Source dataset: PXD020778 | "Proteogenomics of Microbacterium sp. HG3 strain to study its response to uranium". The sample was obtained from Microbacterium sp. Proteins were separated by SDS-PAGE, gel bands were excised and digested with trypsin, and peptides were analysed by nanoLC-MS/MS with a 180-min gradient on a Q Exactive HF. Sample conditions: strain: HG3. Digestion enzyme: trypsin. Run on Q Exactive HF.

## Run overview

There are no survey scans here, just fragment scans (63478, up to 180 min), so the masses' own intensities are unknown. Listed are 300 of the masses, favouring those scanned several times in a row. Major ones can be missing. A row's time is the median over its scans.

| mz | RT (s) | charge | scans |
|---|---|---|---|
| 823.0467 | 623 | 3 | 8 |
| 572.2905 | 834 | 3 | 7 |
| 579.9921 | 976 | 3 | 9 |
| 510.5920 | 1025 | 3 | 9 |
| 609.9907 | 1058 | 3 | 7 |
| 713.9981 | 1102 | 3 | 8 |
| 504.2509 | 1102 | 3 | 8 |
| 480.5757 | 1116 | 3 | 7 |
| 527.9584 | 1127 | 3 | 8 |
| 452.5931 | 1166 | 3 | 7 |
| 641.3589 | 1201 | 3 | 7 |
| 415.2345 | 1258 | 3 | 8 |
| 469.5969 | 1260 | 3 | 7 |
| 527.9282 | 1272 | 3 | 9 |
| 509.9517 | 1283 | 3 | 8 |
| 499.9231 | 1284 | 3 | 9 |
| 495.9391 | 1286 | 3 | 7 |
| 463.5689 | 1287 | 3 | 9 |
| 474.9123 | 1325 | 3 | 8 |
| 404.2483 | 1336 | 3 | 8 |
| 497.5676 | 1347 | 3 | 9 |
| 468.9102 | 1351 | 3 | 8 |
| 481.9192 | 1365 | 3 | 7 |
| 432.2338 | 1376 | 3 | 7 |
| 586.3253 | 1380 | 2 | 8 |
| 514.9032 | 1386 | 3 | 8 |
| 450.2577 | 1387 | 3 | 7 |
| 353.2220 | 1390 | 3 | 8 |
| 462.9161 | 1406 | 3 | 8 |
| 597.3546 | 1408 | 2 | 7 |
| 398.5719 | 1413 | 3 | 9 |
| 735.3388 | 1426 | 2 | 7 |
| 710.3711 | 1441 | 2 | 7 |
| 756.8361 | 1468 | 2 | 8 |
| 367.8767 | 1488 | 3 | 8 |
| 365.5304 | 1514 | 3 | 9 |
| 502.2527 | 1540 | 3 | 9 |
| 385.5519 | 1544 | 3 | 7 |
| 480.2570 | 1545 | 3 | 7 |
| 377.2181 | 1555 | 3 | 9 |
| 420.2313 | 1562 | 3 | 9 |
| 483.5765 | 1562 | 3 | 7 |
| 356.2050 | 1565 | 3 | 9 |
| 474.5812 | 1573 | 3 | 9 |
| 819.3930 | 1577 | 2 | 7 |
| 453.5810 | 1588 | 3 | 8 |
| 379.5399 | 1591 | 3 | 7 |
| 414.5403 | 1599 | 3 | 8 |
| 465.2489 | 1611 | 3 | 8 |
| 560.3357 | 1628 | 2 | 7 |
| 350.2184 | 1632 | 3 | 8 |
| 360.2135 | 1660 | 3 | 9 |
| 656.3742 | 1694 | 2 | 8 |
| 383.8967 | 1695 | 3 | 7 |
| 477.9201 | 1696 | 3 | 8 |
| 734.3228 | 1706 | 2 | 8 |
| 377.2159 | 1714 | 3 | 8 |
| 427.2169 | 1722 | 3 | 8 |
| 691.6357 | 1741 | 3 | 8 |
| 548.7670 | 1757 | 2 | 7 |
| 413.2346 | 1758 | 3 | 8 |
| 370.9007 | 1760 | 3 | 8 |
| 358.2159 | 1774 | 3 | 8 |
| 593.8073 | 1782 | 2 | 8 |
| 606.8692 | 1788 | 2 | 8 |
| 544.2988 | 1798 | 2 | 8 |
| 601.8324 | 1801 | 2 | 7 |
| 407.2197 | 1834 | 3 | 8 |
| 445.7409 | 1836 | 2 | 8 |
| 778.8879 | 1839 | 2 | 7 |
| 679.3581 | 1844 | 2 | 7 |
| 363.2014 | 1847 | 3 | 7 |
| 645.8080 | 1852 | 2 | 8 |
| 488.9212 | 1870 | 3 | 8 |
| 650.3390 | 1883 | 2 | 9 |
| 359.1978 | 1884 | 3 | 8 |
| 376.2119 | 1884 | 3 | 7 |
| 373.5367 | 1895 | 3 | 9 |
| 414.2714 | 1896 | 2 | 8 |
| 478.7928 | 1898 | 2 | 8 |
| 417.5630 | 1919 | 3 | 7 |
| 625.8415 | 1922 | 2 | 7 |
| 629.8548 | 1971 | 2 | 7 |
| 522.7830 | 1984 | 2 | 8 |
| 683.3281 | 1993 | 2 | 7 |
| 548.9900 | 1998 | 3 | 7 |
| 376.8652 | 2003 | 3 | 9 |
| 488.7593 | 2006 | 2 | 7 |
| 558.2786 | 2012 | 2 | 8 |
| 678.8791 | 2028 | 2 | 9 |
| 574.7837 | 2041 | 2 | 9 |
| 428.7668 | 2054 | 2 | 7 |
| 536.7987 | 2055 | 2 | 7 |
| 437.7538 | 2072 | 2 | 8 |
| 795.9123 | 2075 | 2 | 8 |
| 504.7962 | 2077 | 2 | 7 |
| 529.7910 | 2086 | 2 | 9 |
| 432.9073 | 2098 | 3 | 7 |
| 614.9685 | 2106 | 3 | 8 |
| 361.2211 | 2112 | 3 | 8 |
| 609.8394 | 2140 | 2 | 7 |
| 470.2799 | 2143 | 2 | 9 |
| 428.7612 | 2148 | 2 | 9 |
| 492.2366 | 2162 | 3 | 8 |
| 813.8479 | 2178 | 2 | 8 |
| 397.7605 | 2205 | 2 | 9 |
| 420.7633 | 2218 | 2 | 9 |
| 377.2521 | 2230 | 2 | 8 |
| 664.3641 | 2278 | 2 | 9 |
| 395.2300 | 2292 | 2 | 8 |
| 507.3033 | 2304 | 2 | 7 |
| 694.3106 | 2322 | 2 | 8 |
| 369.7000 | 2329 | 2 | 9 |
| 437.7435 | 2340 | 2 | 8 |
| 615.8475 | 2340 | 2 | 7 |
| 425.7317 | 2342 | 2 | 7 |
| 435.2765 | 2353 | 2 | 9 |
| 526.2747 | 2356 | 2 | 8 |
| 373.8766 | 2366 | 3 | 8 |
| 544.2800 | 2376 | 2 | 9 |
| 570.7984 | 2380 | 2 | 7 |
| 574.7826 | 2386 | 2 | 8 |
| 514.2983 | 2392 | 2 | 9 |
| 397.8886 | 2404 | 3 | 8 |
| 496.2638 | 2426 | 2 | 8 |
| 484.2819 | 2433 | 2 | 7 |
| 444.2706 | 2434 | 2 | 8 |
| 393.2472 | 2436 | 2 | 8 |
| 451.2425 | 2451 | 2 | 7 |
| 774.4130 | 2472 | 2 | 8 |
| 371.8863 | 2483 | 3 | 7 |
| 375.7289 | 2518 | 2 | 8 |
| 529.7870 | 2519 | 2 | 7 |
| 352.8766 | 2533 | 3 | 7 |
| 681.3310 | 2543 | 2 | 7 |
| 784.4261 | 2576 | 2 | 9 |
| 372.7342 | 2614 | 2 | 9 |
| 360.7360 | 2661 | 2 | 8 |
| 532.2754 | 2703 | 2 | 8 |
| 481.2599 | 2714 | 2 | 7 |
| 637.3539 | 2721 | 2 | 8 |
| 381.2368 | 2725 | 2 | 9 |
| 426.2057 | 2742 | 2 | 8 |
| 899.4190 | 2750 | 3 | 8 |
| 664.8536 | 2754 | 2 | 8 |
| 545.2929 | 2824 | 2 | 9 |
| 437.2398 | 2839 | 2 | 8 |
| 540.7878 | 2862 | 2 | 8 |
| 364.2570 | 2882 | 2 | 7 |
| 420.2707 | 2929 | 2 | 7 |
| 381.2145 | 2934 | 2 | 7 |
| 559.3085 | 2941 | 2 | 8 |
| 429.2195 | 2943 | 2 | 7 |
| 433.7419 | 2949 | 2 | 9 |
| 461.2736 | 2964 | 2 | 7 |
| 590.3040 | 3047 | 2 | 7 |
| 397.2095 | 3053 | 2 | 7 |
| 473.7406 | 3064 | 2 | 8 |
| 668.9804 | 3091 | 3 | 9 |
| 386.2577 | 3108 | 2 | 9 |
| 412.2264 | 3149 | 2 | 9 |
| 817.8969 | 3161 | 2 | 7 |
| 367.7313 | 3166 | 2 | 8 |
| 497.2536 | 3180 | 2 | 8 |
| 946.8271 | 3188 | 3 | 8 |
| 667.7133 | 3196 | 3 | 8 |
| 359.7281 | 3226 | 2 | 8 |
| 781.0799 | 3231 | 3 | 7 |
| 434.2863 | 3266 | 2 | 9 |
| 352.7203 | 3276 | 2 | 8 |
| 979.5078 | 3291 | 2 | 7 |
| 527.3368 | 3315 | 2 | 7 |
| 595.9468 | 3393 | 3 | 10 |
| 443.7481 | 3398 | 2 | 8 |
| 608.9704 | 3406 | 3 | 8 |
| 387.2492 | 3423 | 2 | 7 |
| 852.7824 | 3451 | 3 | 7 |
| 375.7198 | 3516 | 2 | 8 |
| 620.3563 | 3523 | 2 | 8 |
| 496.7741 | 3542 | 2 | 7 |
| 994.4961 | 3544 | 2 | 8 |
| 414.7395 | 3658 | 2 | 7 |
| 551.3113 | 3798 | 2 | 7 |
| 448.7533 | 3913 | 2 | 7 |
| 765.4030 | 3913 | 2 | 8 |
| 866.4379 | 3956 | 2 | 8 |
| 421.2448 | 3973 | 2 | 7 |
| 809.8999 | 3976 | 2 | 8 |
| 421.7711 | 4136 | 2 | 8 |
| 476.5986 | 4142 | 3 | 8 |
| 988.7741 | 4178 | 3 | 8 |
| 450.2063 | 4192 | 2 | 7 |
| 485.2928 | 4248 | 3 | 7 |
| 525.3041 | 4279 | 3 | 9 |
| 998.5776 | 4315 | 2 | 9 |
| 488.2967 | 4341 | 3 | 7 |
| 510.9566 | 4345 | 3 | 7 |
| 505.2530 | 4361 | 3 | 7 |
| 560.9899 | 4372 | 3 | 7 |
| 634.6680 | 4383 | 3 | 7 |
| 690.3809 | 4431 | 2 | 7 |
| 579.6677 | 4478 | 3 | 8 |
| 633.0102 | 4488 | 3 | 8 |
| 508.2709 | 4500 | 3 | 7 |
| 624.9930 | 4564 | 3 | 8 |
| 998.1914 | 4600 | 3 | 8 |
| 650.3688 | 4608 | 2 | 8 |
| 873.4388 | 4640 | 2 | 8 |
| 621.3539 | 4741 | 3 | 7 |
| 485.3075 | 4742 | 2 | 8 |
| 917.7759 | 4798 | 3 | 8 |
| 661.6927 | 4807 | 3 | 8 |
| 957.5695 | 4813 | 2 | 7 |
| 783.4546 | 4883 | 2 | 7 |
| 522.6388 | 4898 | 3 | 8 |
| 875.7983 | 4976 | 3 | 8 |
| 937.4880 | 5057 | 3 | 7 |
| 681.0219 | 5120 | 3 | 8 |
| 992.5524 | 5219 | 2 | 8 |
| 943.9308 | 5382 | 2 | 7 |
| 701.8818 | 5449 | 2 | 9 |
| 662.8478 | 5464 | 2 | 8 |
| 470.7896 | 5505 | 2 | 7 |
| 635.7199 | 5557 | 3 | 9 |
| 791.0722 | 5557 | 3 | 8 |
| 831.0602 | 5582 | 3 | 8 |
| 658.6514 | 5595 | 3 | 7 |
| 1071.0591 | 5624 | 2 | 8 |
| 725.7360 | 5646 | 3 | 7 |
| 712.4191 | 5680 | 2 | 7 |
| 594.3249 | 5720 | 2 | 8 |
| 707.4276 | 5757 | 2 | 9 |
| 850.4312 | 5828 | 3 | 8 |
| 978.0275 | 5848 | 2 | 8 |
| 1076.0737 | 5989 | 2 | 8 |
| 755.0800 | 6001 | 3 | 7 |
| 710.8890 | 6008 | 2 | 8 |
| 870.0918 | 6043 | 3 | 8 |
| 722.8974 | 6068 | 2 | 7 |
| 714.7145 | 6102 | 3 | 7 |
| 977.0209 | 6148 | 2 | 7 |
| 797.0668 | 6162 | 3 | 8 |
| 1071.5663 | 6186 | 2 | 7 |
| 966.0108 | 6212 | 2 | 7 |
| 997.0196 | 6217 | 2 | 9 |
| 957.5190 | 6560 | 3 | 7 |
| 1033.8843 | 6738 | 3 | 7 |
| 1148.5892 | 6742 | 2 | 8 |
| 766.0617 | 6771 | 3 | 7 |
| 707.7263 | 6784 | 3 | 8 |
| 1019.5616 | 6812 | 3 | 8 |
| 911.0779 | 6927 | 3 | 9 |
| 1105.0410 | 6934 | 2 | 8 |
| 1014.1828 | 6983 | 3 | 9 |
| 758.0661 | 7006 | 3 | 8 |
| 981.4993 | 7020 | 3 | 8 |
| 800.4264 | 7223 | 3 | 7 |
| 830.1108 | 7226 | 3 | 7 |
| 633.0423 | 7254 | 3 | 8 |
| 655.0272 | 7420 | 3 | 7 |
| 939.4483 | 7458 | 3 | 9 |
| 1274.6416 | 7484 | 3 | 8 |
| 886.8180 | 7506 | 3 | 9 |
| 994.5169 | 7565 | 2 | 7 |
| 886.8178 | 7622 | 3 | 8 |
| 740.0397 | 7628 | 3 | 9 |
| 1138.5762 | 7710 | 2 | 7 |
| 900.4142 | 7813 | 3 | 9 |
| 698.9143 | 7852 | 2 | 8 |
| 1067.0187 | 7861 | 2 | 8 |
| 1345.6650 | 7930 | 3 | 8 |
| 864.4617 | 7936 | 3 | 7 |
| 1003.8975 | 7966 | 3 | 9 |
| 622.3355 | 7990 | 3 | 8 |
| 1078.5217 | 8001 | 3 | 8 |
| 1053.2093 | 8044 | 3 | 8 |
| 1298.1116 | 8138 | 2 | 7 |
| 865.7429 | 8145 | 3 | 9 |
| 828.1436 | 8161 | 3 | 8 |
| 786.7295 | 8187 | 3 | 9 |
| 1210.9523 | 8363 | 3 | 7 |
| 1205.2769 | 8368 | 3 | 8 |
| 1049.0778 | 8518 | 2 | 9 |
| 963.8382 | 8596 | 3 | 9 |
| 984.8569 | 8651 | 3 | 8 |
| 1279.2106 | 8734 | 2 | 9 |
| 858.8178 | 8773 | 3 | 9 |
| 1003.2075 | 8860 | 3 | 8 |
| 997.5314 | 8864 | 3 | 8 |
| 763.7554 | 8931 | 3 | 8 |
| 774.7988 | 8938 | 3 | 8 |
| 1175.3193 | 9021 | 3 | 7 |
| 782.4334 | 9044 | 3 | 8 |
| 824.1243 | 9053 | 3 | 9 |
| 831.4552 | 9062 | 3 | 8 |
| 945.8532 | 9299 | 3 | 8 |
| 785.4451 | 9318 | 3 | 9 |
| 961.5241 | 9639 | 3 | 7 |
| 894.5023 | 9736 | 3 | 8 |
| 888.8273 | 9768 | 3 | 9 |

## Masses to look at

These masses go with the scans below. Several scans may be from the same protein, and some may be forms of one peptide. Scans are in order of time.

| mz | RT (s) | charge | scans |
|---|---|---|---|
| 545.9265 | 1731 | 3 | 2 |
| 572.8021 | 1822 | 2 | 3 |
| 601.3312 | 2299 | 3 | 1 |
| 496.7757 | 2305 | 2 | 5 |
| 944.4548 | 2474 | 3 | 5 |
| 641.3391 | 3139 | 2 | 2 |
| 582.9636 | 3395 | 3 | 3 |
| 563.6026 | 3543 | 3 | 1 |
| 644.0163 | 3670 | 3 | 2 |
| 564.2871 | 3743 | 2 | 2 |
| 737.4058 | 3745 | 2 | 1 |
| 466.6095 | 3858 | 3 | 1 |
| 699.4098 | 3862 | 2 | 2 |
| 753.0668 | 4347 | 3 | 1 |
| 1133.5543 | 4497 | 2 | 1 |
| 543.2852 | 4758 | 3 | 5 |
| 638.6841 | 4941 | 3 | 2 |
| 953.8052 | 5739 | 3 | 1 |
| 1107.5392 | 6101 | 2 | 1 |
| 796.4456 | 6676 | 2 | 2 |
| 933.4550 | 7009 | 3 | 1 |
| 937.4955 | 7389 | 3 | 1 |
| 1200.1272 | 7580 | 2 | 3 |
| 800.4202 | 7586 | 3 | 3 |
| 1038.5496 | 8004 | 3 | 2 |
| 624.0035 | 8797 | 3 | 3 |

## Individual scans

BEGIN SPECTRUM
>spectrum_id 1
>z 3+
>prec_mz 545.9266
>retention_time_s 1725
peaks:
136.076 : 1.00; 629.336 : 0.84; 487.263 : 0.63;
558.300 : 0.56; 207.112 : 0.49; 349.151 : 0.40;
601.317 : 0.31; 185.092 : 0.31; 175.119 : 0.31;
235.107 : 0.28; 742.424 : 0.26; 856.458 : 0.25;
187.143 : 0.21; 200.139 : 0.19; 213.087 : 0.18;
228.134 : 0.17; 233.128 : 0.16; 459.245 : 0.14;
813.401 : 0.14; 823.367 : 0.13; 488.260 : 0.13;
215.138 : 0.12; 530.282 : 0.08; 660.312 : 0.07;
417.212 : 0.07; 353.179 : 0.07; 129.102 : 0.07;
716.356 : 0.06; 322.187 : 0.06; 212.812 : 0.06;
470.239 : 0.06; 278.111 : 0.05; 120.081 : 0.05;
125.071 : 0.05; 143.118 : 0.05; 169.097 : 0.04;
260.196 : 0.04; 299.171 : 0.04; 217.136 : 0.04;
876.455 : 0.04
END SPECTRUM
First choice: DPYQRYPDAAHFR, probability 0.99
Protein: non-specific serine/threonine protein kinase (MLI01_01260, A0A4Y4B0H0, Microbacterium maritypicum)
Interpreted peaks:
| m/z | ion |
|---|---|
| 120.08 | imm F |
| 136.08 | imm Y |
| 175.12 | y(1) |
| 185.09 | a(2) |
| 213.09 | b(2) |
| 322.19 | y(2) |
| 459.25 | y(3) |
| 530.28 | y(4) |
| 601.32 | y(5) |
| 660.31 | b(5) |
| 716.36 | y(6) |
| 813.40 | y(7) |
| 823.37 | b(6) |
Probably co-isolated: AYNLAAPASGR/2 at m/z 545.79, with b(2) 235.11, b(3) 349.15, y(5) 487.26, y(6) 558.30, y(7) 629.34, y(8) 742.42, y(9) 856.46

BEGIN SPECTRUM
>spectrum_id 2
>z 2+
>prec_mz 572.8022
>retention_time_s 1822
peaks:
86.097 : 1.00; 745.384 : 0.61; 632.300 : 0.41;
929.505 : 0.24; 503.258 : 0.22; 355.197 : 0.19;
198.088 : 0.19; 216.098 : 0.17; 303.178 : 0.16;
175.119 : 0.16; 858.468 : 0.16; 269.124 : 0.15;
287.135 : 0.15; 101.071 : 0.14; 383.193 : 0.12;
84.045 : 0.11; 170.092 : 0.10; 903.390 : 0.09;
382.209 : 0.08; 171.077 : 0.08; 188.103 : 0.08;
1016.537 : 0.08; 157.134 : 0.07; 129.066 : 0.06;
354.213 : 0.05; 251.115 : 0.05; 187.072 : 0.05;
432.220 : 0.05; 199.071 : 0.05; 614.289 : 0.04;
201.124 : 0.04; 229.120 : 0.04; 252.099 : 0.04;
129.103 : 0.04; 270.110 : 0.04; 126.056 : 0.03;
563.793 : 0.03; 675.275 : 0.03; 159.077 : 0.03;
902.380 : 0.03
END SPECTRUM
First choice: QSAILEAEGAR, probability 0.99
Protein: SPFH/Band 7/PHB domain protein (NMQ05_09130, A0ACD4BBE4, Microbacterium maritypicum)
Interpreted peaks:
| m/z | ion |
|---|---|
| 84.05 | imm E-H2O |
| 86.10 | imm L/I |
| 101.07 | a(1) |
| 129.07 | internal GA |
| 159.08 | internal SA |
| 175.12 | y(1) |
| 187.07 | internal EG |
| 188.10 | a(2) |
| 198.09 | b(2)-H2O |
| 199.07 | b(2)-NH3 |
| 216.10 | b(2) |
| 269.12 | b(3)-H2O |
| 270.11 | b(3)-NH3 |
| 287.14 | b(3) |
| 303.18 | y(3) |
| 382.21 | b(4)-H2O |
| 383.19 | b(4)-NH3 |
| 432.22 | y(4) |
| 503.26 | y(5) |
| 563.79 | prec-H2O++ |
| 614.29 | y(6)-H2O |
| 632.30 | y(6) |
| 745.38 | y(7) |
| 858.47 | y(8) |
| 929.51 | y(9) |
| 1016.54 | y(10) |

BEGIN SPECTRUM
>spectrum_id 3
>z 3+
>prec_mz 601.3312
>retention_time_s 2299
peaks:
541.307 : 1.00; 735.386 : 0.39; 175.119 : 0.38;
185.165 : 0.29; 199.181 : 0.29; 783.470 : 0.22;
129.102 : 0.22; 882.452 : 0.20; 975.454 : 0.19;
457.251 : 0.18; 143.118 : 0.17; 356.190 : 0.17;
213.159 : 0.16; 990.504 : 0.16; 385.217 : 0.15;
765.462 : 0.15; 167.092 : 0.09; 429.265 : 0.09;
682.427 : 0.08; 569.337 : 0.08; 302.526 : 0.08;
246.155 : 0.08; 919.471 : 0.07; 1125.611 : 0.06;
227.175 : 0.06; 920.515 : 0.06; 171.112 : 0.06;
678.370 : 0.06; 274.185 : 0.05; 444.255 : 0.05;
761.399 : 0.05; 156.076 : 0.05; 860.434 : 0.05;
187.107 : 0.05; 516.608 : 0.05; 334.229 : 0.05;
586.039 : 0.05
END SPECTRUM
First choice: RLDIALTHFGHPAPTR, probability 0.99
Interpreted peaks:
| m/z | ion |
|---|---|
| 175.12 | y(1) |
| 356.19 | y(3)-NH3 |
| 385.22 | b(3) |
| 444.26 | y(4) |
| 541.31 | y(5) |
| 569.34 | b(5) |
| 678.37 | y(6) |
| 682.43 | b(6) |
| 735.39 | y(7) |
| 765.46 | b(7)-H2O |
| 783.47 | b(7) |
| 882.45 | y(8) |
| 920.52 | b(8) |

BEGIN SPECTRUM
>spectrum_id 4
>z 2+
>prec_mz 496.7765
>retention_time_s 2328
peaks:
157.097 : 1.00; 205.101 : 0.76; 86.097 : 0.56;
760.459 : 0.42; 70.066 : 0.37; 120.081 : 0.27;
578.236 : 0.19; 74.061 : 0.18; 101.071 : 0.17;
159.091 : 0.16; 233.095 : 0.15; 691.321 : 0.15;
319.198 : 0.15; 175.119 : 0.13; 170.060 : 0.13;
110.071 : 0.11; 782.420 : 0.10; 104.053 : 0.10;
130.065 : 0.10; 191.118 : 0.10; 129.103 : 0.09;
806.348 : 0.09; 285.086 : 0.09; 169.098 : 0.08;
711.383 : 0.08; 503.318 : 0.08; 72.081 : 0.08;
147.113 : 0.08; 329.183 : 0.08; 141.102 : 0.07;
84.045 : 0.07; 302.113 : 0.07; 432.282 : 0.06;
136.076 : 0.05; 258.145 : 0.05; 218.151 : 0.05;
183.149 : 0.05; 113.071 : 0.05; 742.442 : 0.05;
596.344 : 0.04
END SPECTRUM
First choice: TMGSLALTAK, probability 0.99
Protein: Acetylornithine aminotransferase (argD, A0A4Y4B7L6, Microbacterium maritypicum)
Interpreted peaks:
| m/z | ion |
|---|---|
| 74.06 | a(1) |
| 86.10 | imm L/I |
| 104.05 | imm M |
| 129.10 | y(1)-H2O |
| 147.11 | y(1) |
| 205.10 | a(2) |
| 218.15 | y(2) |
| 233.10 | b(2) |
| 258.15 | internal GSL |
| 319.20 | y(3) |
| 329.18 | internal GSLA |
| 432.28 | y(4) |
| 503.32 | y(5) |
| 742.44 | y(8)-H2O |
| 760.46 | y(8) |

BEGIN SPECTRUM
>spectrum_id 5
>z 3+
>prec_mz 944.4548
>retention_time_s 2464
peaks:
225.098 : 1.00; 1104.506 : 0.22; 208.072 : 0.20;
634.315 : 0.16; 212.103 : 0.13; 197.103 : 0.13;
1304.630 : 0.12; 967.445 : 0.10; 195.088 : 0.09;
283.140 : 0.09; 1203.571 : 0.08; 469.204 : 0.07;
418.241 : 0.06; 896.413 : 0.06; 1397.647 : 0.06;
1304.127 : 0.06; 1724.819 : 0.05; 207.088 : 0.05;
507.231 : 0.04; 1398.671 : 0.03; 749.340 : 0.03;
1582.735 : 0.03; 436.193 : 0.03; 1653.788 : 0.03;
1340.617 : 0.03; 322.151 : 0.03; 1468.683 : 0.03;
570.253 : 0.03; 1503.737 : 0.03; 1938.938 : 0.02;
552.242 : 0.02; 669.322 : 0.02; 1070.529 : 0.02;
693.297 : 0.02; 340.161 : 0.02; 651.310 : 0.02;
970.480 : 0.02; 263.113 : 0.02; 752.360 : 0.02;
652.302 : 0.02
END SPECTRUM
First choice: SHPNAGETVTLAANAGHVHAFDSESGVR, probability 0.99
Interpreted peaks:
| m/z | ion |
|---|---|
| 195.09 | internal GH |
| 197.10 | a(2) |
| 207.09 | b(2)-H2O |
| 212.10 | internal PN |
| 225.10 | b(2) |
| 283.14 | internal PNA |
| 322.15 | b(3) |
| 340.16 | internal PNAG |
| 418.24 | y(4) |
| 436.19 | b(4) |
| 469.20 | internal PNAGE |
| 507.23 | b(5) |
| 570.25 | internal PNAGET |
| 634.32 | y(6) |
| 693.30 | b(7) |
| 749.34 | y(7) |
| 896.41 | y(8) |
| 967.45 | y(9) |
| 1104.51 | y(10) |
| 1203.57 | y(11) |
| 1304.13 | y(26)++ |
| 1304.63 | y(26)++ isotope |
| 1340.62 | y(12) |
| 1397.65 | y(13) |
| 1468.68 | y(14) |
| 1582.74 | y(15) |
| 1653.79 | y(16) |
| 1724.82 | y(17) |
| 1938.94 | y(19) |

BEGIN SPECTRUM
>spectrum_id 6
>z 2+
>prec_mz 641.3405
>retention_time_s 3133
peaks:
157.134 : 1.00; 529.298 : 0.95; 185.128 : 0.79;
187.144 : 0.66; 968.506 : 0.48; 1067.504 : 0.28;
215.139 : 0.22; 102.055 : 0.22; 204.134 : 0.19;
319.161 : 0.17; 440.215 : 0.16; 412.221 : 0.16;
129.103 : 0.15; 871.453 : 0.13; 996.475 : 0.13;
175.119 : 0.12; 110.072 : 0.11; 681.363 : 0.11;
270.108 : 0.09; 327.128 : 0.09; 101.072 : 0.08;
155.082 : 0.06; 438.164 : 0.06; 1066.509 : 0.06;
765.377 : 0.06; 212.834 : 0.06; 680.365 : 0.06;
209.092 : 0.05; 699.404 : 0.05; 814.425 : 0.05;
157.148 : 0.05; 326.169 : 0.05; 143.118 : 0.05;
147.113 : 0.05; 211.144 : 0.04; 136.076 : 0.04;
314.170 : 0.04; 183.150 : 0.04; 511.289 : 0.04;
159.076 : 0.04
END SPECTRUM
First choice: ALEPGDGIPLDGK, probability 0.99
Interpreted peaks:
| m/z | ion |
|---|---|
| 102.06 | imm E |
| 129.10 | y(1)-H2O |
| 147.11 | y(1) |
| 155.08 | internal PG |
| 157.13 | a(2) |
| 183.15 | internal IP-CO |
| 185.13 | b(2) |
| 204.13 | y(2) |
| 211.14 | internal IP |
| 270.11 | internal PGD |
| 314.17 | b(3) |
| 319.16 | y(3) |
| 326.17 | internal PLD |
| 327.13 | internal PGDG |
| 440.22 | internal PGDGI |
| 511.29 | y(5)-H2O |
| 529.30 | y(5) |
| 699.40 | y(7) |
| 814.43 | y(8) |
| 871.45 | y(9) |
| 968.51 | y(10) |

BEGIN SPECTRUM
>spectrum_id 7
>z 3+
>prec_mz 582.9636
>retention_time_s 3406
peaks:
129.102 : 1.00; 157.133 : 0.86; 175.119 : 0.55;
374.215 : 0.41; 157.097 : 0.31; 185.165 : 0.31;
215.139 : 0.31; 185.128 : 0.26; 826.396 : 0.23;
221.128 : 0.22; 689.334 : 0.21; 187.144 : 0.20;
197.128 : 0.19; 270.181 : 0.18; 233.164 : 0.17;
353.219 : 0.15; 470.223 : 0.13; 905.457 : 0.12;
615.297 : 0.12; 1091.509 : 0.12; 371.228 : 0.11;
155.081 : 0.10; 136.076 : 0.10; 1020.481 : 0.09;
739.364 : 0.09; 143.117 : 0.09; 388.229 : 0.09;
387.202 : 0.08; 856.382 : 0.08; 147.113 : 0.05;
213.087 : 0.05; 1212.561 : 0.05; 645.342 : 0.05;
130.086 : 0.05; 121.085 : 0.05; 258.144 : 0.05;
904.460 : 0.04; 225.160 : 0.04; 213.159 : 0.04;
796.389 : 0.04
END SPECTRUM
First choice: GVITFPGSLDDRDAQR, probability 0.90
Protein: Phosphoribosylformylglycinamidine synthase subunit PurQ (purQ, A0A4Y4B8N4, Microbacterium maritypicum)
Interpreted peaks:
| m/z | ion |
|---|---|
| 129.10 | a(2) |
| 155.08 | internal PG |
| 157.10 | b(2) |
| 175.12 | y(1) |
| 185.17 | internal VI-CO |
| 187.14 | internal IT-CO |
| 197.13 | internal IT-H2O |
| 213.16 | internal VI |
| 215.14 | internal IT |
| 258.14 | internal GSL |
| 270.18 | b(3) |
| 353.22 | b(4)-H2O |
| 371.23 | b(4) |
| 374.22 | y(3) |
| 470.22 | internal PGSLD |
| 615.30 | y(11)++ |
| 645.34 | y(5) |
| 1212.56 | y(11)-NH3 |

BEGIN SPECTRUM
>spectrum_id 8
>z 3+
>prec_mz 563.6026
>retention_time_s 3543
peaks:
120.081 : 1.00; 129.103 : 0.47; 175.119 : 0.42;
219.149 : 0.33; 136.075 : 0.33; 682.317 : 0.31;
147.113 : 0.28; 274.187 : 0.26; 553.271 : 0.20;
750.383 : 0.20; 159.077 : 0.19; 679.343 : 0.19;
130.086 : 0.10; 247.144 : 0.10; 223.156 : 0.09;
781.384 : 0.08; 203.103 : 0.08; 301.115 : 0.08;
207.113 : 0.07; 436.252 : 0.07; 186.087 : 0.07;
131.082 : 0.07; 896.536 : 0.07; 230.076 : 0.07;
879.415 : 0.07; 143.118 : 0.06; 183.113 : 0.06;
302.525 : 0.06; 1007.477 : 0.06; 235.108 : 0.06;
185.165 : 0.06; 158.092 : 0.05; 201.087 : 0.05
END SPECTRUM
First choice: VFFSNSGAEANEAAFK, probability 0.99
Protein: Acetylornithine aminotransferase (argD, A0A4Y4B7L6, Microbacterium maritypicum)
Interpreted peaks:
| m/z | ion |
|---|---|
| 120.08 | imm F |
| 129.10 | y(1)-H2O |
| 130.09 | y(1)-NH3 |
| 147.11 | y(1) |
| 158.09 | internal AN-CO |
| 183.11 | y(3)++ |
| 186.09 | internal AN |
| 201.09 | internal AE |
| 207.11 | internal FS-CO |
| 219.15 | a(2) |
| 235.11 | internal FS |
| 247.14 | b(2) |
| 436.25 | y(4) |
| 679.34 | y(6) |
| 682.32 | b(6) |
| 750.38 | y(7) |
| 879.42 | y(8) |
| 1007.48 | y(10) |

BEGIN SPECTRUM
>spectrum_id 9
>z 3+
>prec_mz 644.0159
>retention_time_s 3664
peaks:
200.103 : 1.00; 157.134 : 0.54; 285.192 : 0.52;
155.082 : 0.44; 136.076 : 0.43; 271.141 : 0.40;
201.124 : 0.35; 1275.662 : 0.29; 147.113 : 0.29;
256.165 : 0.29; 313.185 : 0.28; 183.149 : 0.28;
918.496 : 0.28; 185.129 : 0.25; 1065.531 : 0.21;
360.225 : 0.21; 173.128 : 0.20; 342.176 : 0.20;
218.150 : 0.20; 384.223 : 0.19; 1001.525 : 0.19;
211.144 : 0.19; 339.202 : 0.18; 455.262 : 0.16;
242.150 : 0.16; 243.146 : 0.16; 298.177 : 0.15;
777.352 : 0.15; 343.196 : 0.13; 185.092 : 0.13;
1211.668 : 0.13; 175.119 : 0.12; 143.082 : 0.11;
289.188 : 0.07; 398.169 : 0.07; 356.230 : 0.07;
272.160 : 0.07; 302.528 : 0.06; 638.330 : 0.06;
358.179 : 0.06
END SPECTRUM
First choice: AGAIAALSPIM(ox)SEVKDAAAK, probability 0.99
Protein: Phosphoribosylformylglycinamidine synthase subunit PurQ (purQ, A0A4Y4B8N4, Microbacterium maritypicum)
Interpreted peaks:
| m/z | ion |
|---|---|
| 143.08 | internal AA |
| 147.11 | y(1) |
| 157.13 | internal AI-CO |
| 183.15 | internal PI-CO |
| 185.09 | internal SP |
| 185.13 | internal AI |
| 200.10 | b(3) |
| 201.12 | y(2)-NH3 |
| 211.14 | internal PI |
| 218.15 | y(2) |
| 242.15 | internal GAI |
| 256.17 | internal AIA |
| 272.16 | y(3)-NH3 |
| 285.19 | a(4) |
| 289.19 | y(3) |
| 298.18 | internal LSP |
| 313.19 | b(4) |
| 343.20 | y(4)-NH3 |
| 356.23 | a(5) |
| 358.18 | internal PIM(ox) |
| 360.23 | y(4) |
| 384.22 | b(5) |
| 455.26 | b(6) |
| 638.33 | y(12)++ |
| 918.50 | y(9) |
| 1001.53 | y(10)-CH4SO |
| 1065.53 | y(10) |
| 1211.67 | y(12)-CH4SO |
| 1275.66 | y(12) |

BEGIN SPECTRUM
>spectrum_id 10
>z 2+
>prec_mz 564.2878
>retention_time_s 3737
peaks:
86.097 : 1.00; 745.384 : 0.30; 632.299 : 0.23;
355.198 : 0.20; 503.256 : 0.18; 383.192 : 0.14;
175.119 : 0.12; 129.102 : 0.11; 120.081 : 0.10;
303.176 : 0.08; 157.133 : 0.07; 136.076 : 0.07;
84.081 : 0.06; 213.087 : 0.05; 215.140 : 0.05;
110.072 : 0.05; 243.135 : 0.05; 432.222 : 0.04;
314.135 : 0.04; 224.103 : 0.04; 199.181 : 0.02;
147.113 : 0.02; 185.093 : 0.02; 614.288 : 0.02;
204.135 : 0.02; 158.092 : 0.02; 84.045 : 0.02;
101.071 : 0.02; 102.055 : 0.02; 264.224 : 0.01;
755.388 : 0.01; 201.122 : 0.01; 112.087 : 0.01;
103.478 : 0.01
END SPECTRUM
Against scan 2, the neutral mass is about 17.03 Da lighter. The peaks in common include scan 2's y(1), y(3), y(4), y(5), y(6) and y(7).
First choice: (pyro)-QSAILEAEGAR, probability 0.99
Protein: SPFH/Band 7/PHB domain protein (NMQ05_09130, A0ACD4BBE4, Microbacterium maritypicum)
Interpreted peaks:
| m/z | ion |
|---|---|
| 84.05 | a(1) |
| 86.10 | imm L/I |
| 101.07 | imm Q |
| 102.06 | imm E |
| 112.09 | imm R-NH3 |
| 158.09 | y(1)-NH3 |
| 175.12 | y(1) |
| 215.14 | internal LE-CO |
| 243.14 | internal LE |
| 303.18 | y(3) |
| 355.20 | a(4) |
| 383.19 | b(4) |
| 432.22 | y(4) |
| 503.26 | y(5) |
| 614.29 | y(6)-H2O |
| 632.30 | y(6) |
| 745.38 | y(7) |

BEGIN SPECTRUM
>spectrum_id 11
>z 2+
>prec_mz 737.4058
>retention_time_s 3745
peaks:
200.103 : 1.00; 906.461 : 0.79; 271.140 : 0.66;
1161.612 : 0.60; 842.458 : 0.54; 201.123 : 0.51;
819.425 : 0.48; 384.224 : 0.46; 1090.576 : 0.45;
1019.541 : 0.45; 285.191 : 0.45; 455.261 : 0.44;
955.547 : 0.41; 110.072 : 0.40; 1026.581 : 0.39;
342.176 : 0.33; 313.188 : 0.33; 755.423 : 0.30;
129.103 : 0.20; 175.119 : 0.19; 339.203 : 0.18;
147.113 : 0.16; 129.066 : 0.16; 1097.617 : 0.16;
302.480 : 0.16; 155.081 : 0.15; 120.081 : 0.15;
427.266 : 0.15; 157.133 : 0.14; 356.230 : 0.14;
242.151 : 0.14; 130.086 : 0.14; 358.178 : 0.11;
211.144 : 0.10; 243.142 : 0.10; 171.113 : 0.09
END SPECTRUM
Against scan 9, the neutral mass is about 456.23 Da lighter. Recurring here: that scan's b(3), b(4), b(5), b(6) and y(1). Shifted by that mass: scan 9's y(12) to 819.43 (y(7) here).
First choice: AGAIAALSPIM(ox)SEVK, probability 0.99
Protein: Phosphoribosylformylglycinamidine synthase subunit PurQ (purQ, A0A4Y4B8N4, Microbacterium maritypicum)
Interpreted peaks:
| m/z | ion |
|---|---|
| 129.07 | b(2) |
| 129.10 | y(1)-H2O |
| 130.09 | y(1)-NH3 |
| 147.11 | y(1) |
| 200.10 | b(3) |
| 201.12 | internal LS |
| 211.14 | internal PI |
| 242.15 | internal GAI |
| 285.19 | a(4) |
| 313.19 | b(4) |
| 356.23 | a(5) |
| 358.18 | internal PIM(ox) |
| 384.22 | b(5) |
| 427.27 | a(6) |
| 455.26 | b(6) |
| 819.43 | y(7) |
| 842.46 | y(8)-CH4SO |
| 906.46 | y(8) |
| 955.55 | y(9)-CH4SO |
| 1019.54 | y(9) |
| 1026.58 | y(10)-CH4SO |
| 1090.58 | y(10) |
| 1097.62 | y(11)-CH4SO |
| 1161.61 | y(11) |

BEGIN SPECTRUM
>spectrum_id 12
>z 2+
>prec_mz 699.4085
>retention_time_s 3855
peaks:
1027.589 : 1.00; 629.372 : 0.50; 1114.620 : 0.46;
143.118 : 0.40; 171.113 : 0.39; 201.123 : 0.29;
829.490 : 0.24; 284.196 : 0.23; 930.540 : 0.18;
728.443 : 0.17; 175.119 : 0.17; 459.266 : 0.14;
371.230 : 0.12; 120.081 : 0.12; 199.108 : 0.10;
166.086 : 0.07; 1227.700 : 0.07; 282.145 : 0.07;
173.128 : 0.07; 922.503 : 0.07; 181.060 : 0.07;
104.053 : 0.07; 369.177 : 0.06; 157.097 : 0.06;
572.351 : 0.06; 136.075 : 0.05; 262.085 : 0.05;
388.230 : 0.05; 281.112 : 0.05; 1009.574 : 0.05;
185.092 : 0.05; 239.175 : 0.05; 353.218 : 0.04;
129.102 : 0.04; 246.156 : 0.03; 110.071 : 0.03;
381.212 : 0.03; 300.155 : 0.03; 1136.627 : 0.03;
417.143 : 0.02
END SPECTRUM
First choice: GIISPTTVGIAAAAR, probability 0.99
Interpreted peaks:
| m/z | ion |
|---|---|
| 129.10 | internal VG-CO |
| 143.12 | a(2) |
| 157.10 | internal VG |
| 171.11 | b(2) |
| 173.13 | internal IS-CO |
| 175.12 | y(1) |
| 185.09 | internal SP |
| 199.11 | internal PT |
| 201.12 | internal IS |
| 246.16 | y(2) |
| 282.15 | internal PTT-H2O |
| 284.20 | b(3) |
| 300.16 | internal PTT |
| 353.22 | b(4)-H2O |
| 371.23 | b(4) |
| 388.23 | y(4) |
| 459.27 | y(5) |
| 572.35 | y(6) |
| 629.37 | y(7) |
| 728.44 | y(8) |
| 829.49 | y(9) |
| 930.54 | y(10) |
| 1009.57 | y(11)-H2O |
| 1027.59 | y(11) |
| 1114.62 | y(12) |
| 1227.70 | y(13) |

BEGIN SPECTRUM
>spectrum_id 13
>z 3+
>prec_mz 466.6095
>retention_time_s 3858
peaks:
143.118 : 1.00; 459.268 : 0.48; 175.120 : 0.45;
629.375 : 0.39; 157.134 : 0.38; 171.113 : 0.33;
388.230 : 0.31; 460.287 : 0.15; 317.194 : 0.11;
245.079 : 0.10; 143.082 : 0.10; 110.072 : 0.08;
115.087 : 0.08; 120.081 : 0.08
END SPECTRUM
Same neutral mass as scan 12, at another charge and at about the same time. Shared peaks include scan 12's b(2), y(1), y(4), y(5) and y(7).
First choice: GIISPTTVGIAAAAR, probability 0.90
Interpreted peaks:
| m/z | ion |
|---|---|
| 115.09 | internal AA-CO |
| 143.08 | internal AA |
| 143.12 | a(2) |
| 171.11 | b(2) |
| 175.12 | y(1) |
| 317.19 | y(3) |
| 388.23 | y(4) |
| 459.27 | y(5) |
| 629.38 | y(7) |

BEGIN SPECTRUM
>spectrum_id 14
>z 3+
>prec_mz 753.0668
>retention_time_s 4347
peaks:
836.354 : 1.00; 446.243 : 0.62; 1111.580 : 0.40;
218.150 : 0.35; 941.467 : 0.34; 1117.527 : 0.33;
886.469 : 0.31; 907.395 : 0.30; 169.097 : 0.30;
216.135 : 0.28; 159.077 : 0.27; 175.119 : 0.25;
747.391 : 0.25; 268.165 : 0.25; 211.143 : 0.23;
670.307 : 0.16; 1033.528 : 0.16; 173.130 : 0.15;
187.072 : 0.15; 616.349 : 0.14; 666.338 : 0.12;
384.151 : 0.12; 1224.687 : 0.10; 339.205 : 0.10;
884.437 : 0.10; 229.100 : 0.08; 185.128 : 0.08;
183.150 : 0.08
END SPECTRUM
First choice: TGSSSKPAVAFLGLGHMGLPMAK, probability 0.90
Interpreted peaks:
| m/z | ion |
|---|---|
| 159.08 | b(2) |
| 169.10 | internal PA |
| 183.15 | internal LP-CO |
| 211.14 | internal LP |
| 216.14 | internal SK |
| 218.15 | y(2) |
| 229.10 | internal PM |
| 268.17 | internal PAV |
| 339.21 | internal PAVA |
| 446.24 | y(4) |
| 616.35 | y(6) |
| 747.39 | y(7) |
| 884.44 | y(8) |
| 886.47 | b(10) |
| 941.47 | y(9) |
| 1033.53 | b(11) |
| 1111.58 | y(11) |
Probably co-isolated: GESDPLAPMSWC(cam)R/2 at m/z 753.33, with y(1) 175.12, b(2) 187.07, b(7) 670.31, y(6) 836.35, y(7) 907.40, y(9) 1117.53

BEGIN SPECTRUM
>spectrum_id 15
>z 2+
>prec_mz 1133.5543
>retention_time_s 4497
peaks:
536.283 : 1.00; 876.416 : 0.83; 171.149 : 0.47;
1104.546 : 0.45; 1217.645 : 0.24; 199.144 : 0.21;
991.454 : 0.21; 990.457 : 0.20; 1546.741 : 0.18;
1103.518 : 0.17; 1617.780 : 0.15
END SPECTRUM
First choice: VVEYGTADDVILDPQDPYTR, probability 0.90
Interpreted peaks:
| m/z | ion |
|---|---|
| 171.15 | a(2) |
| 199.14 | b(2) |
| 536.28 | y(4) |
| 876.42 | y(7) |
| 991.45 | y(8) |
| 1104.55 | y(9) |
| 1546.74 | y(13) |
| 1617.78 | y(14) |

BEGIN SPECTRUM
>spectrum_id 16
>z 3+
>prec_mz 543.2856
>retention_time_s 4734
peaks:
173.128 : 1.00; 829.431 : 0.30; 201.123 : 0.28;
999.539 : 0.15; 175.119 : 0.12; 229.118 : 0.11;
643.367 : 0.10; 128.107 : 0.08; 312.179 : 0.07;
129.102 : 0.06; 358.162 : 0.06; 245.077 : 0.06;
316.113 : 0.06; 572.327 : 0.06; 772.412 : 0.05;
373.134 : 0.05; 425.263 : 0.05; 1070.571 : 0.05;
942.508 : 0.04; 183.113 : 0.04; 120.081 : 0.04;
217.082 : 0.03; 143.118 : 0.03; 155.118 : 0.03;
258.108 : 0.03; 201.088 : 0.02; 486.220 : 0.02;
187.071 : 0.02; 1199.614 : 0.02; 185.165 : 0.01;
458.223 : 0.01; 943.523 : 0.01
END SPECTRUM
First choice: TVLDEAGLGEAFLHR, probability 0.99
Interpreted peaks:
| m/z | ion |
|---|---|
| 120.08 | imm F |
| 173.13 | a(2) |
| 175.12 | y(1) |
| 183.11 | b(2)-H2O |
| 187.07 | internal GE |
| 201.09 | internal EA |
| 201.12 | b(2) |
| 217.08 | internal DE-CO |
| 229.12 | internal LD |
| 245.08 | internal DE |
| 258.11 | internal EAG |
| 312.18 | y(2) |
| 316.11 | internal DEA |
| 358.16 | internal LDE |
| 373.13 | internal DEAG |
| 425.26 | y(3) |
| 572.33 | y(4) |
| 643.37 | y(5) |
| 772.41 | y(6) |
| 829.43 | y(7) |
| 942.51 | y(8) |
| 999.54 | y(9) |
| 1070.57 | y(10) |
| 1199.61 | y(11) |

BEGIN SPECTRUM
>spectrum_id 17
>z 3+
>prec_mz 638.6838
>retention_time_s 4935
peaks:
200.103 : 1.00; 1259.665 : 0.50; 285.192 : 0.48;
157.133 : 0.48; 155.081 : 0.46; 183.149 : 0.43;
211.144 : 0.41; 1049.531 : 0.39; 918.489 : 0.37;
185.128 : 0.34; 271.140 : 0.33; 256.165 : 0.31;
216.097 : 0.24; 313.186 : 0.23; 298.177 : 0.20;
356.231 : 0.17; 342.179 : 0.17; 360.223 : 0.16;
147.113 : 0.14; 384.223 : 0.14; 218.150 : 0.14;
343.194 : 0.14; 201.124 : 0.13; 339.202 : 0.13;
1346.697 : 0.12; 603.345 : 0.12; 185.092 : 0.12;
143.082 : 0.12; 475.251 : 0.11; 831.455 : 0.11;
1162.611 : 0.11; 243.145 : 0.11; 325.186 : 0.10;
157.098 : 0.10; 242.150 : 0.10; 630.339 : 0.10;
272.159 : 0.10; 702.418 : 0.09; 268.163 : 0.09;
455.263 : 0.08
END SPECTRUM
Against scan 9, this peptide measures about 16.00 Da lighter. Recurring here: scan 9's b(3), b(4), b(5), b(6), y(1), y(2), y(4) and y(9). Moved by the same mass, divided by the ion's charge: scan 9's y(10) to 1049.53, y(12) to 1259.67, y(12)++ to 630.34.
First choice: AGAIAALSPIMSEVKDAAAK, probability 0.99
Protein: Phosphoribosylformylglycinamidine synthase subunit PurQ (purQ, A0A4Y4B8N4, Microbacterium maritypicum)
Interpreted peaks:
| m/z | ion |
|---|---|
| 143.08 | internal AA |
| 147.11 | y(1) |
| 157.10 | internal SP-CO |
| 157.13 | internal AI-CO |
| 183.15 | internal PI-CO |
| 185.09 | internal SP |
| 185.13 | internal AI |
| 200.10 | b(3) |
| 201.12 | y(2)-NH3 |
| 211.14 | internal PI |
| 218.15 | y(2) |
| 242.15 | internal GAI |
| 256.17 | internal AIA |
| 272.16 | y(3)-NH3 |
| 285.19 | a(4) |
| 298.18 | internal LSP |
| 313.19 | b(4) |
| 343.19 | y(4)-NH3 |
| 356.23 | a(5) |
| 360.22 | y(4) |
| 384.22 | b(5) |
| 455.26 | b(6) |
| 475.25 | y(5) |
| 603.35 | y(6) |
| 630.34 | y(12)++ |
| 702.42 | y(7) |
| 831.46 | y(8) |
| 918.49 | y(9) |
| 1049.53 | y(10) |
| 1162.61 | y(11) |
| 1259.67 | y(12) |
| 1346.70 | y(13) |

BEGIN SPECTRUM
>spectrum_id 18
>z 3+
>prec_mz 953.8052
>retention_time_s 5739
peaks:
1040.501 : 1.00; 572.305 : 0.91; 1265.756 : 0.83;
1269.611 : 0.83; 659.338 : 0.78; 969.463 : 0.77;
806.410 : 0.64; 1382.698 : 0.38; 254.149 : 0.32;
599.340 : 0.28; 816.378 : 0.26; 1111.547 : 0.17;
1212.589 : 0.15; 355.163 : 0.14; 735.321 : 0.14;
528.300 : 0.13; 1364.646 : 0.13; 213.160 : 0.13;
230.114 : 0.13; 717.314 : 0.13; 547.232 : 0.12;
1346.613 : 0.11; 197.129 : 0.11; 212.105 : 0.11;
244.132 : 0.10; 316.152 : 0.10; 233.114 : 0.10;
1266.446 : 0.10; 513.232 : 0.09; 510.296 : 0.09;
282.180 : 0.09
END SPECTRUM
First choice: AVSDSSSTVAETTQIIGTAAYFSPEQAK, probability 0.90
Protein: non-specific serine/threonine protein kinase (MLI01_01260, A0A4Y4B0H0, Microbacterium maritypicum)
Interpreted peaks:
| m/z | ion |
|---|---|
| 212.11 | internal TQ-H2O |
| 230.11 | internal TQ |
| 244.13 | internal TAA |
| 355.16 | b(4)-H2O |
| 547.23 | b(6) |
| 572.31 | y(5) |
| 659.34 | y(6) |
| 717.31 | b(8)-H2O |
| 735.32 | b(8) |
| 806.41 | y(7) |
| 816.38 | b(9)-H2O |
| 969.46 | y(8) |
| 1040.50 | y(9) |
| 1111.55 | y(10) |
| 1212.59 | y(11) |
| 1269.61 | y(12) |
| 1346.61 | b(14)-H2O |
| 1382.70 | y(13) |

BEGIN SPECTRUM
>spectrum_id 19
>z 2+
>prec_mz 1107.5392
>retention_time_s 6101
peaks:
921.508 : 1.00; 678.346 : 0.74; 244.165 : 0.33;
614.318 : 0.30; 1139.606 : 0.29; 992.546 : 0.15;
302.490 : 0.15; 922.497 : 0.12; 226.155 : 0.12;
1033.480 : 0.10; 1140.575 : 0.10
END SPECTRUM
First choice: TGAGADELSSWFAPPLPTGDPK, probability 0.60 or none of these, probability 0.40
Protein: FAD-dependent oxidoreductase (NMQ05_01280, A0ACD4B6F0, Microbacterium maritypicum), if the peptide is right
Interpreted peaks:
| m/z | ion |
|---|---|
| 226.16 | y(2)-H2O |
| 244.17 | y(2) |
| 614.32 | y(6) |
| 921.51 | y(9) |
| 992.55 | y(10) |
| 1139.61 | y(11) |

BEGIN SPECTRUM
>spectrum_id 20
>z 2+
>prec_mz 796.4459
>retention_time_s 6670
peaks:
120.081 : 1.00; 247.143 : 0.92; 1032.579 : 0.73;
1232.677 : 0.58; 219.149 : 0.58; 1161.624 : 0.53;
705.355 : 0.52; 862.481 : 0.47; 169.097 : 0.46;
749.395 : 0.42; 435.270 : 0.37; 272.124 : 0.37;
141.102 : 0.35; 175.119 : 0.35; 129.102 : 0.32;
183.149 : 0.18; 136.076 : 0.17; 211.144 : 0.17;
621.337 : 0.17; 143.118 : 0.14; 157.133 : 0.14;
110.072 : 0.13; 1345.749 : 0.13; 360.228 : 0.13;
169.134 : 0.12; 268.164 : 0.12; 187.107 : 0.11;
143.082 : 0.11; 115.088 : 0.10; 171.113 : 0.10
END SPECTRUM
First choice: VFIAEGILQADIFR, probability 0.99
Protein: L-fucose isomerase (fucI, A0A4Y4B6E2, Microbacterium maritypicum)
Interpreted peaks:
| m/z | ion |
|---|---|
| 120.08 | imm F |
| 143.12 | internal GI-CO |
| 171.11 | internal GI |
| 175.12 | y(1) |
| 219.15 | a(2) |
| 247.14 | b(2) |
| 360.23 | b(3) |
| 435.27 | y(3) |
| 621.34 | y(5) |
| 749.40 | y(6) |
| 862.48 | y(7) |
| 1032.58 | y(9) |
| 1161.62 | y(10) |
| 1232.68 | y(11) |
| 1345.75 | y(12) |

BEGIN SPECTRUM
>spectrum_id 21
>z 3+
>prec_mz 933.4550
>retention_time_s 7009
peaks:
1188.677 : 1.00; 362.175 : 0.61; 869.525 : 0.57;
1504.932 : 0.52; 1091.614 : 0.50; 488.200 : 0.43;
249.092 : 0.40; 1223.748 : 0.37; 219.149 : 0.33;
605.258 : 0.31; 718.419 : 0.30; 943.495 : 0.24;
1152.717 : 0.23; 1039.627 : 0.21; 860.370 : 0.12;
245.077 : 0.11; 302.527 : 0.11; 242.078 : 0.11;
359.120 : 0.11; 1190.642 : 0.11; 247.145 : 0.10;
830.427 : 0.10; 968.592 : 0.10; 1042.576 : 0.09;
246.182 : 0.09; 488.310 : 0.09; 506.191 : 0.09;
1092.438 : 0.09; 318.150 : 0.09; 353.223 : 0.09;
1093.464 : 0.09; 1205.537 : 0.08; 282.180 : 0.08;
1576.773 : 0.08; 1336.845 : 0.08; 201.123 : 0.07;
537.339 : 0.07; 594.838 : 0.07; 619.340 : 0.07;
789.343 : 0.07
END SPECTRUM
First choice: VFDAGDPSTSEIGSDEPPYIVMELVK selected as M+3, probability 0.90
Protein: non-specific serine/threonine protein kinase (MLI01_01260, A0A4Y4B0H0, Microbacterium maritypicum)
Interpreted peaks:
| m/z | ion |
|---|---|
| 219.15 | a(2) |
| 245.08 | internal DE |
| 246.18 | y(2) |
| 247.15 | b(2) |
| 359.12 | internal DAGD |
| 362.18 | b(3) |
| 488.31 | y(4) |
| 594.84 | y(10)++ |
| 605.26 | b(6) |
| 619.34 | y(5) |
| 718.42 | y(6) |
| 789.34 | b(8) |
| 1091.61 | y(9) |
| 1188.68 | y(10) |
| 1576.77 | y(14) |

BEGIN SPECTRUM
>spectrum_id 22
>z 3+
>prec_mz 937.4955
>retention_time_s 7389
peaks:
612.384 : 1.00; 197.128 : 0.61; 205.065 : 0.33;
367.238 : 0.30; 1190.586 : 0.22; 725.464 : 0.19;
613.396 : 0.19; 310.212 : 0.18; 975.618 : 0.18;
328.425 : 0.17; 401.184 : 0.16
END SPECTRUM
First choice: GM(ox)PVLGIC(cam)N(deam)GFQMLVEAHLLPGGLIR selected as M+1, probability 0.35 or GM(ox)PVLGIC(cam)NGFQMLVEAHLLPGGLIR selected as M+2, probability 0.20 or none of these, probability 0.45
The 1 Da shift has two readings: isotope or deamidation.
Protein: Phosphoribosylformylglycinamidine synthase subunit PurQ (purQ, A0A4Y4B8N4, Microbacterium maritypicum), if the peptide is right
Interpreted peaks, assuming the first:
| m/z | ion |
|---|---|
| 197.13 | internal PV |
| 205.07 | b(2) |
| 310.21 | internal PVL |
| 367.24 | internal PVLG |
| 401.18 | b(4) |
| 612.38 | y(6) |
| 725.46 | y(7) |
| 975.62 | y(9) |

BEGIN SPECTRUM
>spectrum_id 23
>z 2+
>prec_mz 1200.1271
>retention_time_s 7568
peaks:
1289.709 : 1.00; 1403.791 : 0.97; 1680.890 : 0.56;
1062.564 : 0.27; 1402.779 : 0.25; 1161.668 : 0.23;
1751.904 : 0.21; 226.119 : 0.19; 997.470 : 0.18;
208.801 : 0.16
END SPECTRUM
First choice: AATYEIANYLGAVEQLTTTTLR, probability 0.60 or none of these, probability 0.40
Protein: SPFH/Band 7/PHB domain protein (NMQ05_09130, A0ACD4BBE4, Microbacterium maritypicum), if the peptide is right
Interpreted peaks:
| m/z | ion |
|---|---|
| 226.12 | b(3)-H2O |
| 997.47 | b(9) |
| 1062.56 | y(9) |
| 1161.67 | y(10) |
| 1289.71 | y(12) |
| 1402.78 | y(13) |

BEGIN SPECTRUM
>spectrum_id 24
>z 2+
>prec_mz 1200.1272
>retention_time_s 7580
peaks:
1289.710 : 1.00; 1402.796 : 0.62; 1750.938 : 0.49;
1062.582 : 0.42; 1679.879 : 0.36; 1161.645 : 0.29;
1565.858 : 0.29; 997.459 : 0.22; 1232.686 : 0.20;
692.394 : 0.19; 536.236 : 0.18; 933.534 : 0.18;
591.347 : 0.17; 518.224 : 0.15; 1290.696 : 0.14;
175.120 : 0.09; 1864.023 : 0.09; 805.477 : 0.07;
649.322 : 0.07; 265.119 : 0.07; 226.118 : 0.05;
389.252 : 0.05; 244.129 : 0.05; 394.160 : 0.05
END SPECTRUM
First choice: AATYEIANYLGAVEQLTTTTLR, probability 0.99
Protein: SPFH/Band 7/PHB domain protein (NMQ05_09130, A0ACD4BBE4, Microbacterium maritypicum)
Interpreted peaks:
| m/z | ion |
|---|---|
| 175.12 | y(1) |
| 226.12 | b(3)-H2O |
| 244.13 | b(3) |
| 265.12 | internal TY |
| 389.25 | y(3) |
| 394.16 | internal TYE |
| 518.22 | b(5)-H2O |
| 536.24 | b(5) |
| 591.35 | y(5) |
| 649.32 | b(6) |
| 692.39 | y(6) |
| 805.48 | y(7) |
| 933.53 | y(8) |
| 997.46 | b(9) |
| 1062.58 | y(9) |
| 1161.65 | y(10) |
| 1232.69 | y(11) |
| 1289.71 | y(12) |
| 1402.80 | y(13) |
| 1565.86 | y(14) |
| 1750.94 | y(16) |
| 1864.02 | y(17) |

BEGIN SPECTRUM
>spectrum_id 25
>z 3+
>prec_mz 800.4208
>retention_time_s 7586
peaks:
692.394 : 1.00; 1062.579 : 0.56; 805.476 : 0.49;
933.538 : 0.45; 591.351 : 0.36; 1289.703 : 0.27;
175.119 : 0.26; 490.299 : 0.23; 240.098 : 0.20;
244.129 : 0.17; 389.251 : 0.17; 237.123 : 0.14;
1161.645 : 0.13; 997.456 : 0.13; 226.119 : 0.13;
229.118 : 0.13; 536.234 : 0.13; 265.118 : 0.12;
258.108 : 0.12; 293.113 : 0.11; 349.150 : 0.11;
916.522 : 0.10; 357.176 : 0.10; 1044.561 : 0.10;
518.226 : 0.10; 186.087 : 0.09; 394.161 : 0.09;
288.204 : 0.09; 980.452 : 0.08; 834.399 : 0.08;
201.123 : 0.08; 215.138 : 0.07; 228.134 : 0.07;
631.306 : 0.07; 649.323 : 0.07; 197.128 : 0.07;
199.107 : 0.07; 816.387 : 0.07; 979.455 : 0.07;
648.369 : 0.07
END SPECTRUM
The same neutral mass as scan 24, in a different charge state and at about the same time. The peaks in common include scan 24's y(3), y(5), y(6), y(7), y(8), y(9), y(10) and y(12).
First choice: AATYEIANYLGAVEQLTTTTLR, probability 0.99
Protein: SPFH/Band 7/PHB domain protein (NMQ05_09130, A0ACD4BBE4, Microbacterium maritypicum)
Interpreted peaks:
| m/z | ion |
|---|---|
| 175.12 | y(1) |
| 186.09 | internal AN |
| 197.13 | internal LT-H2O |
| 201.12 | internal VE-CO |
| 215.14 | internal LT |
| 226.12 | b(3)-H2O |
| 228.13 | internal GAV |
| 229.12 | internal VE |
| 237.12 | internal TY-CO |
| 240.10 | internal EQ-H2O |
| 244.13 | b(3) |
| 258.11 | internal EQ |
| 265.12 | internal TY |
| 288.20 | y(2) |
| 293.11 | internal YE |
| 349.15 | internal ANY |
| 357.18 | internal VEQ |
| 389.25 | y(3) |
| 394.16 | internal TYE |
| 490.30 | y(4) |
| 518.23 | b(5)-H2O |
| 536.23 | b(5) |
| 591.35 | y(5) |
| 631.31 | b(6)-H2O |
| 649.32 | b(6) |
| 692.39 | y(6) |
| 805.48 | y(7) |
| 816.39 | b(8)-H2O |
| 834.40 | b(8) |
| 933.54 | y(8) |
| 979.46 | b(9)-H2O |
| 980.45 | b(9)-H2O isotope |
| 997.46 | b(9) |
| 1044.56 | y(9)-H2O |
| 1062.58 | y(9) |
| 1161.65 | y(10) |
| 1289.70 | y(12) |

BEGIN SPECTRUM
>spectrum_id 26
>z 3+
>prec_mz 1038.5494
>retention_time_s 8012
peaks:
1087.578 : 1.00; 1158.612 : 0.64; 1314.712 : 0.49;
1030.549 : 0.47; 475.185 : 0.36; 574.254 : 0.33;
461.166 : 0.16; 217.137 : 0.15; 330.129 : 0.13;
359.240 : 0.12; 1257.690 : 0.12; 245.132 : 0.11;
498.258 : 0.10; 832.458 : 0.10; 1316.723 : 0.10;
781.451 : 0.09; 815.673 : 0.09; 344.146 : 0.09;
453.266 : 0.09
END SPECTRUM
First choice: M(ox)ITDVPILESLQSVGSIGVAGPTSLASDALR, probability 0.60 or none of these, probability 0.40
Interpreted peaks:
| m/z | ion |
|---|---|
| 359.24 | y(3) |
| 832.46 | y(8) |
| 1030.55 | y(10) |
| 1087.58 | y(11) |
| 1158.61 | y(12) |
| 1257.69 | y(13) |
| 1314.71 | y(14) |

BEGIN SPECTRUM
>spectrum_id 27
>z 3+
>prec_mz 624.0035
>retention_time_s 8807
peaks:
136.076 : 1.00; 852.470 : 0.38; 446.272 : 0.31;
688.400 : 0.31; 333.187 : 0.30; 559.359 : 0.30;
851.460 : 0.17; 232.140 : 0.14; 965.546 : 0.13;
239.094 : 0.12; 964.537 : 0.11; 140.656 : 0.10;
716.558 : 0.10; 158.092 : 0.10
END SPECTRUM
First choice: ADLYSTGVVLYELLTGR, probability 0.90
Protein: non-specific serine/threonine protein kinase (MLI01_01260, A0A4Y4B0H0, Microbacterium maritypicum)
Interpreted peaks:
| m/z | ion |
|---|---|
| 136.08 | imm Y |
| 158.09 | y(1)-NH3 |
| 232.14 | y(2) |
| 333.19 | y(3) |
| 446.27 | y(4) |
| 559.36 | y(5) |
| 688.40 | y(6) |
| 851.46 | y(7) |
| 964.54 | y(8) |
| 965.55 | y(8) isotope |

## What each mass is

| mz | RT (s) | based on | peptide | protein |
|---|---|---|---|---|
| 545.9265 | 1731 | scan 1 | DPYQRYPDAAHFR | non-specific serine/threonine protein kinase (A0A4Y4B0H0) |
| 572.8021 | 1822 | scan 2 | QSAILEAEGAR | SPFH/Band 7/PHB domain protein (A0ACD4BBE4) |
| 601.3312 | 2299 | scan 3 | RLDIALTHFGHPAPTR | - |
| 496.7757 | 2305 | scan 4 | TMGSLALTAK | argD |
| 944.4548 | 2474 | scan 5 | SHPNAGETVTLAANAGHVHAFDSESGVR | - |
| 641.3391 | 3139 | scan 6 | ALEPGDGIPLDGK | - |
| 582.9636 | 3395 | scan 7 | GVITFPGSLDDRDAQR | purQ |
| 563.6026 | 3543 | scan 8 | VFFSNSGAEANEAAFK | argD |
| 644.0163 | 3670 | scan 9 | AGAIAALSPIM(ox)SEVKDAAAK | purQ |
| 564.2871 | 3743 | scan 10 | (pyro)-QSAILEAEGAR | SPFH/Band 7/PHB domain protein (A0ACD4BBE4) |
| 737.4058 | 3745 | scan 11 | AGAIAALSPIM(ox)SEVK | purQ |
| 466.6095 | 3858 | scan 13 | GIISPTTVGIAAAAR | - |
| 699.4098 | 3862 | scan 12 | GIISPTTVGIAAAAR | - |
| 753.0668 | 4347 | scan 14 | TGSSSKPAVAFLGLGHMGLPMAK | - |
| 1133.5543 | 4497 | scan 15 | VVEYGTADDVILDPQDPYTR | - |
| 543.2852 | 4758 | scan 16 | TVLDEAGLGEAFLHR | - |
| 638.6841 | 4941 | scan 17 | AGAIAALSPIMSEVKDAAAK | purQ |
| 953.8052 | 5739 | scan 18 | AVSDSSSTVAETTQIIGTAAYFSPEQAK | non-specific serine/threonine protein kinase (A0A4Y4B0H0) |
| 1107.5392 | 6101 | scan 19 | TGAGADELSSWFAPPLPTGDPK (uncertain) | FAD-dependent oxidoreductase (A0ACD4B6F0), if the peptide is right |
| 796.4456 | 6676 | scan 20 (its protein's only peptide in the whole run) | VFIAEGILQADIFR | fucI (rests on one peptide) |
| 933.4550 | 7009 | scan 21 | VFDAGDPSTSEIGSDEPPYIVMELVK selected as M+3 | non-specific serine/threonine protein kinase (A0A4Y4B0H0) |
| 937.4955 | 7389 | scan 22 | GM(ox)PVLGIC(cam)N(deam)GFQMLVEAHLLPGGLIR selected as M+1 (only a guess) | purQ, if the peptide is right |
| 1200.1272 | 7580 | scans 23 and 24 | AATYEIANYLGAVEQLTTTTLR | SPFH/Band 7/PHB domain protein (A0ACD4BBE4) |
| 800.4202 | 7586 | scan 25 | AATYEIANYLGAVEQLTTTTLR | SPFH/Band 7/PHB domain protein (A0ACD4BBE4) |
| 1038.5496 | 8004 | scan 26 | M(ox)ITDVPILESLQSVGSIGVAGPTSLASDALR (uncertain) | - |
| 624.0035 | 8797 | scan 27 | ADLYSTGVVLYELLTGR | non-specific serine/threonine protein kinase (A0A4Y4B0H0) |

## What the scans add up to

- Scans 1, 18, 21 and 27: 4 peptides of non-specific serine/threonine protein kinase (MLI01_01260, A0A4Y4B0H0, Microbacterium maritypicum). These scans cover residues 75-100, 165-192, 200-216 and 261-273 of its 562 residues.
- Scans 2, 10, 24 and 25: 2 peptides of SPFH/Band 7/PHB domain protein (NMQ05_09130, A0ACD4BBE4, Microbacterium maritypicum). These scans cover residues 107-128 and 205-215 of its 309 residues. Scan 23 may belong here too.
- Scans 4 and 8: 2 peptides of Acetylornithine aminotransferase (argD, A0A4Y4B7L6, Microbacterium maritypicum). These scans cover residues 100-115 and 139-148 of its 401 residues.
- Scans 7, 9, 11 and 17: 3 peptides of Phosphoribosylformylglycinamidine synthase subunit PurQ (purQ, A0A4Y4B8N4, Microbacterium maritypicum). These scans cover residues 6-21 and 60-79 of its 235 residues. Scan 22 may belong here too.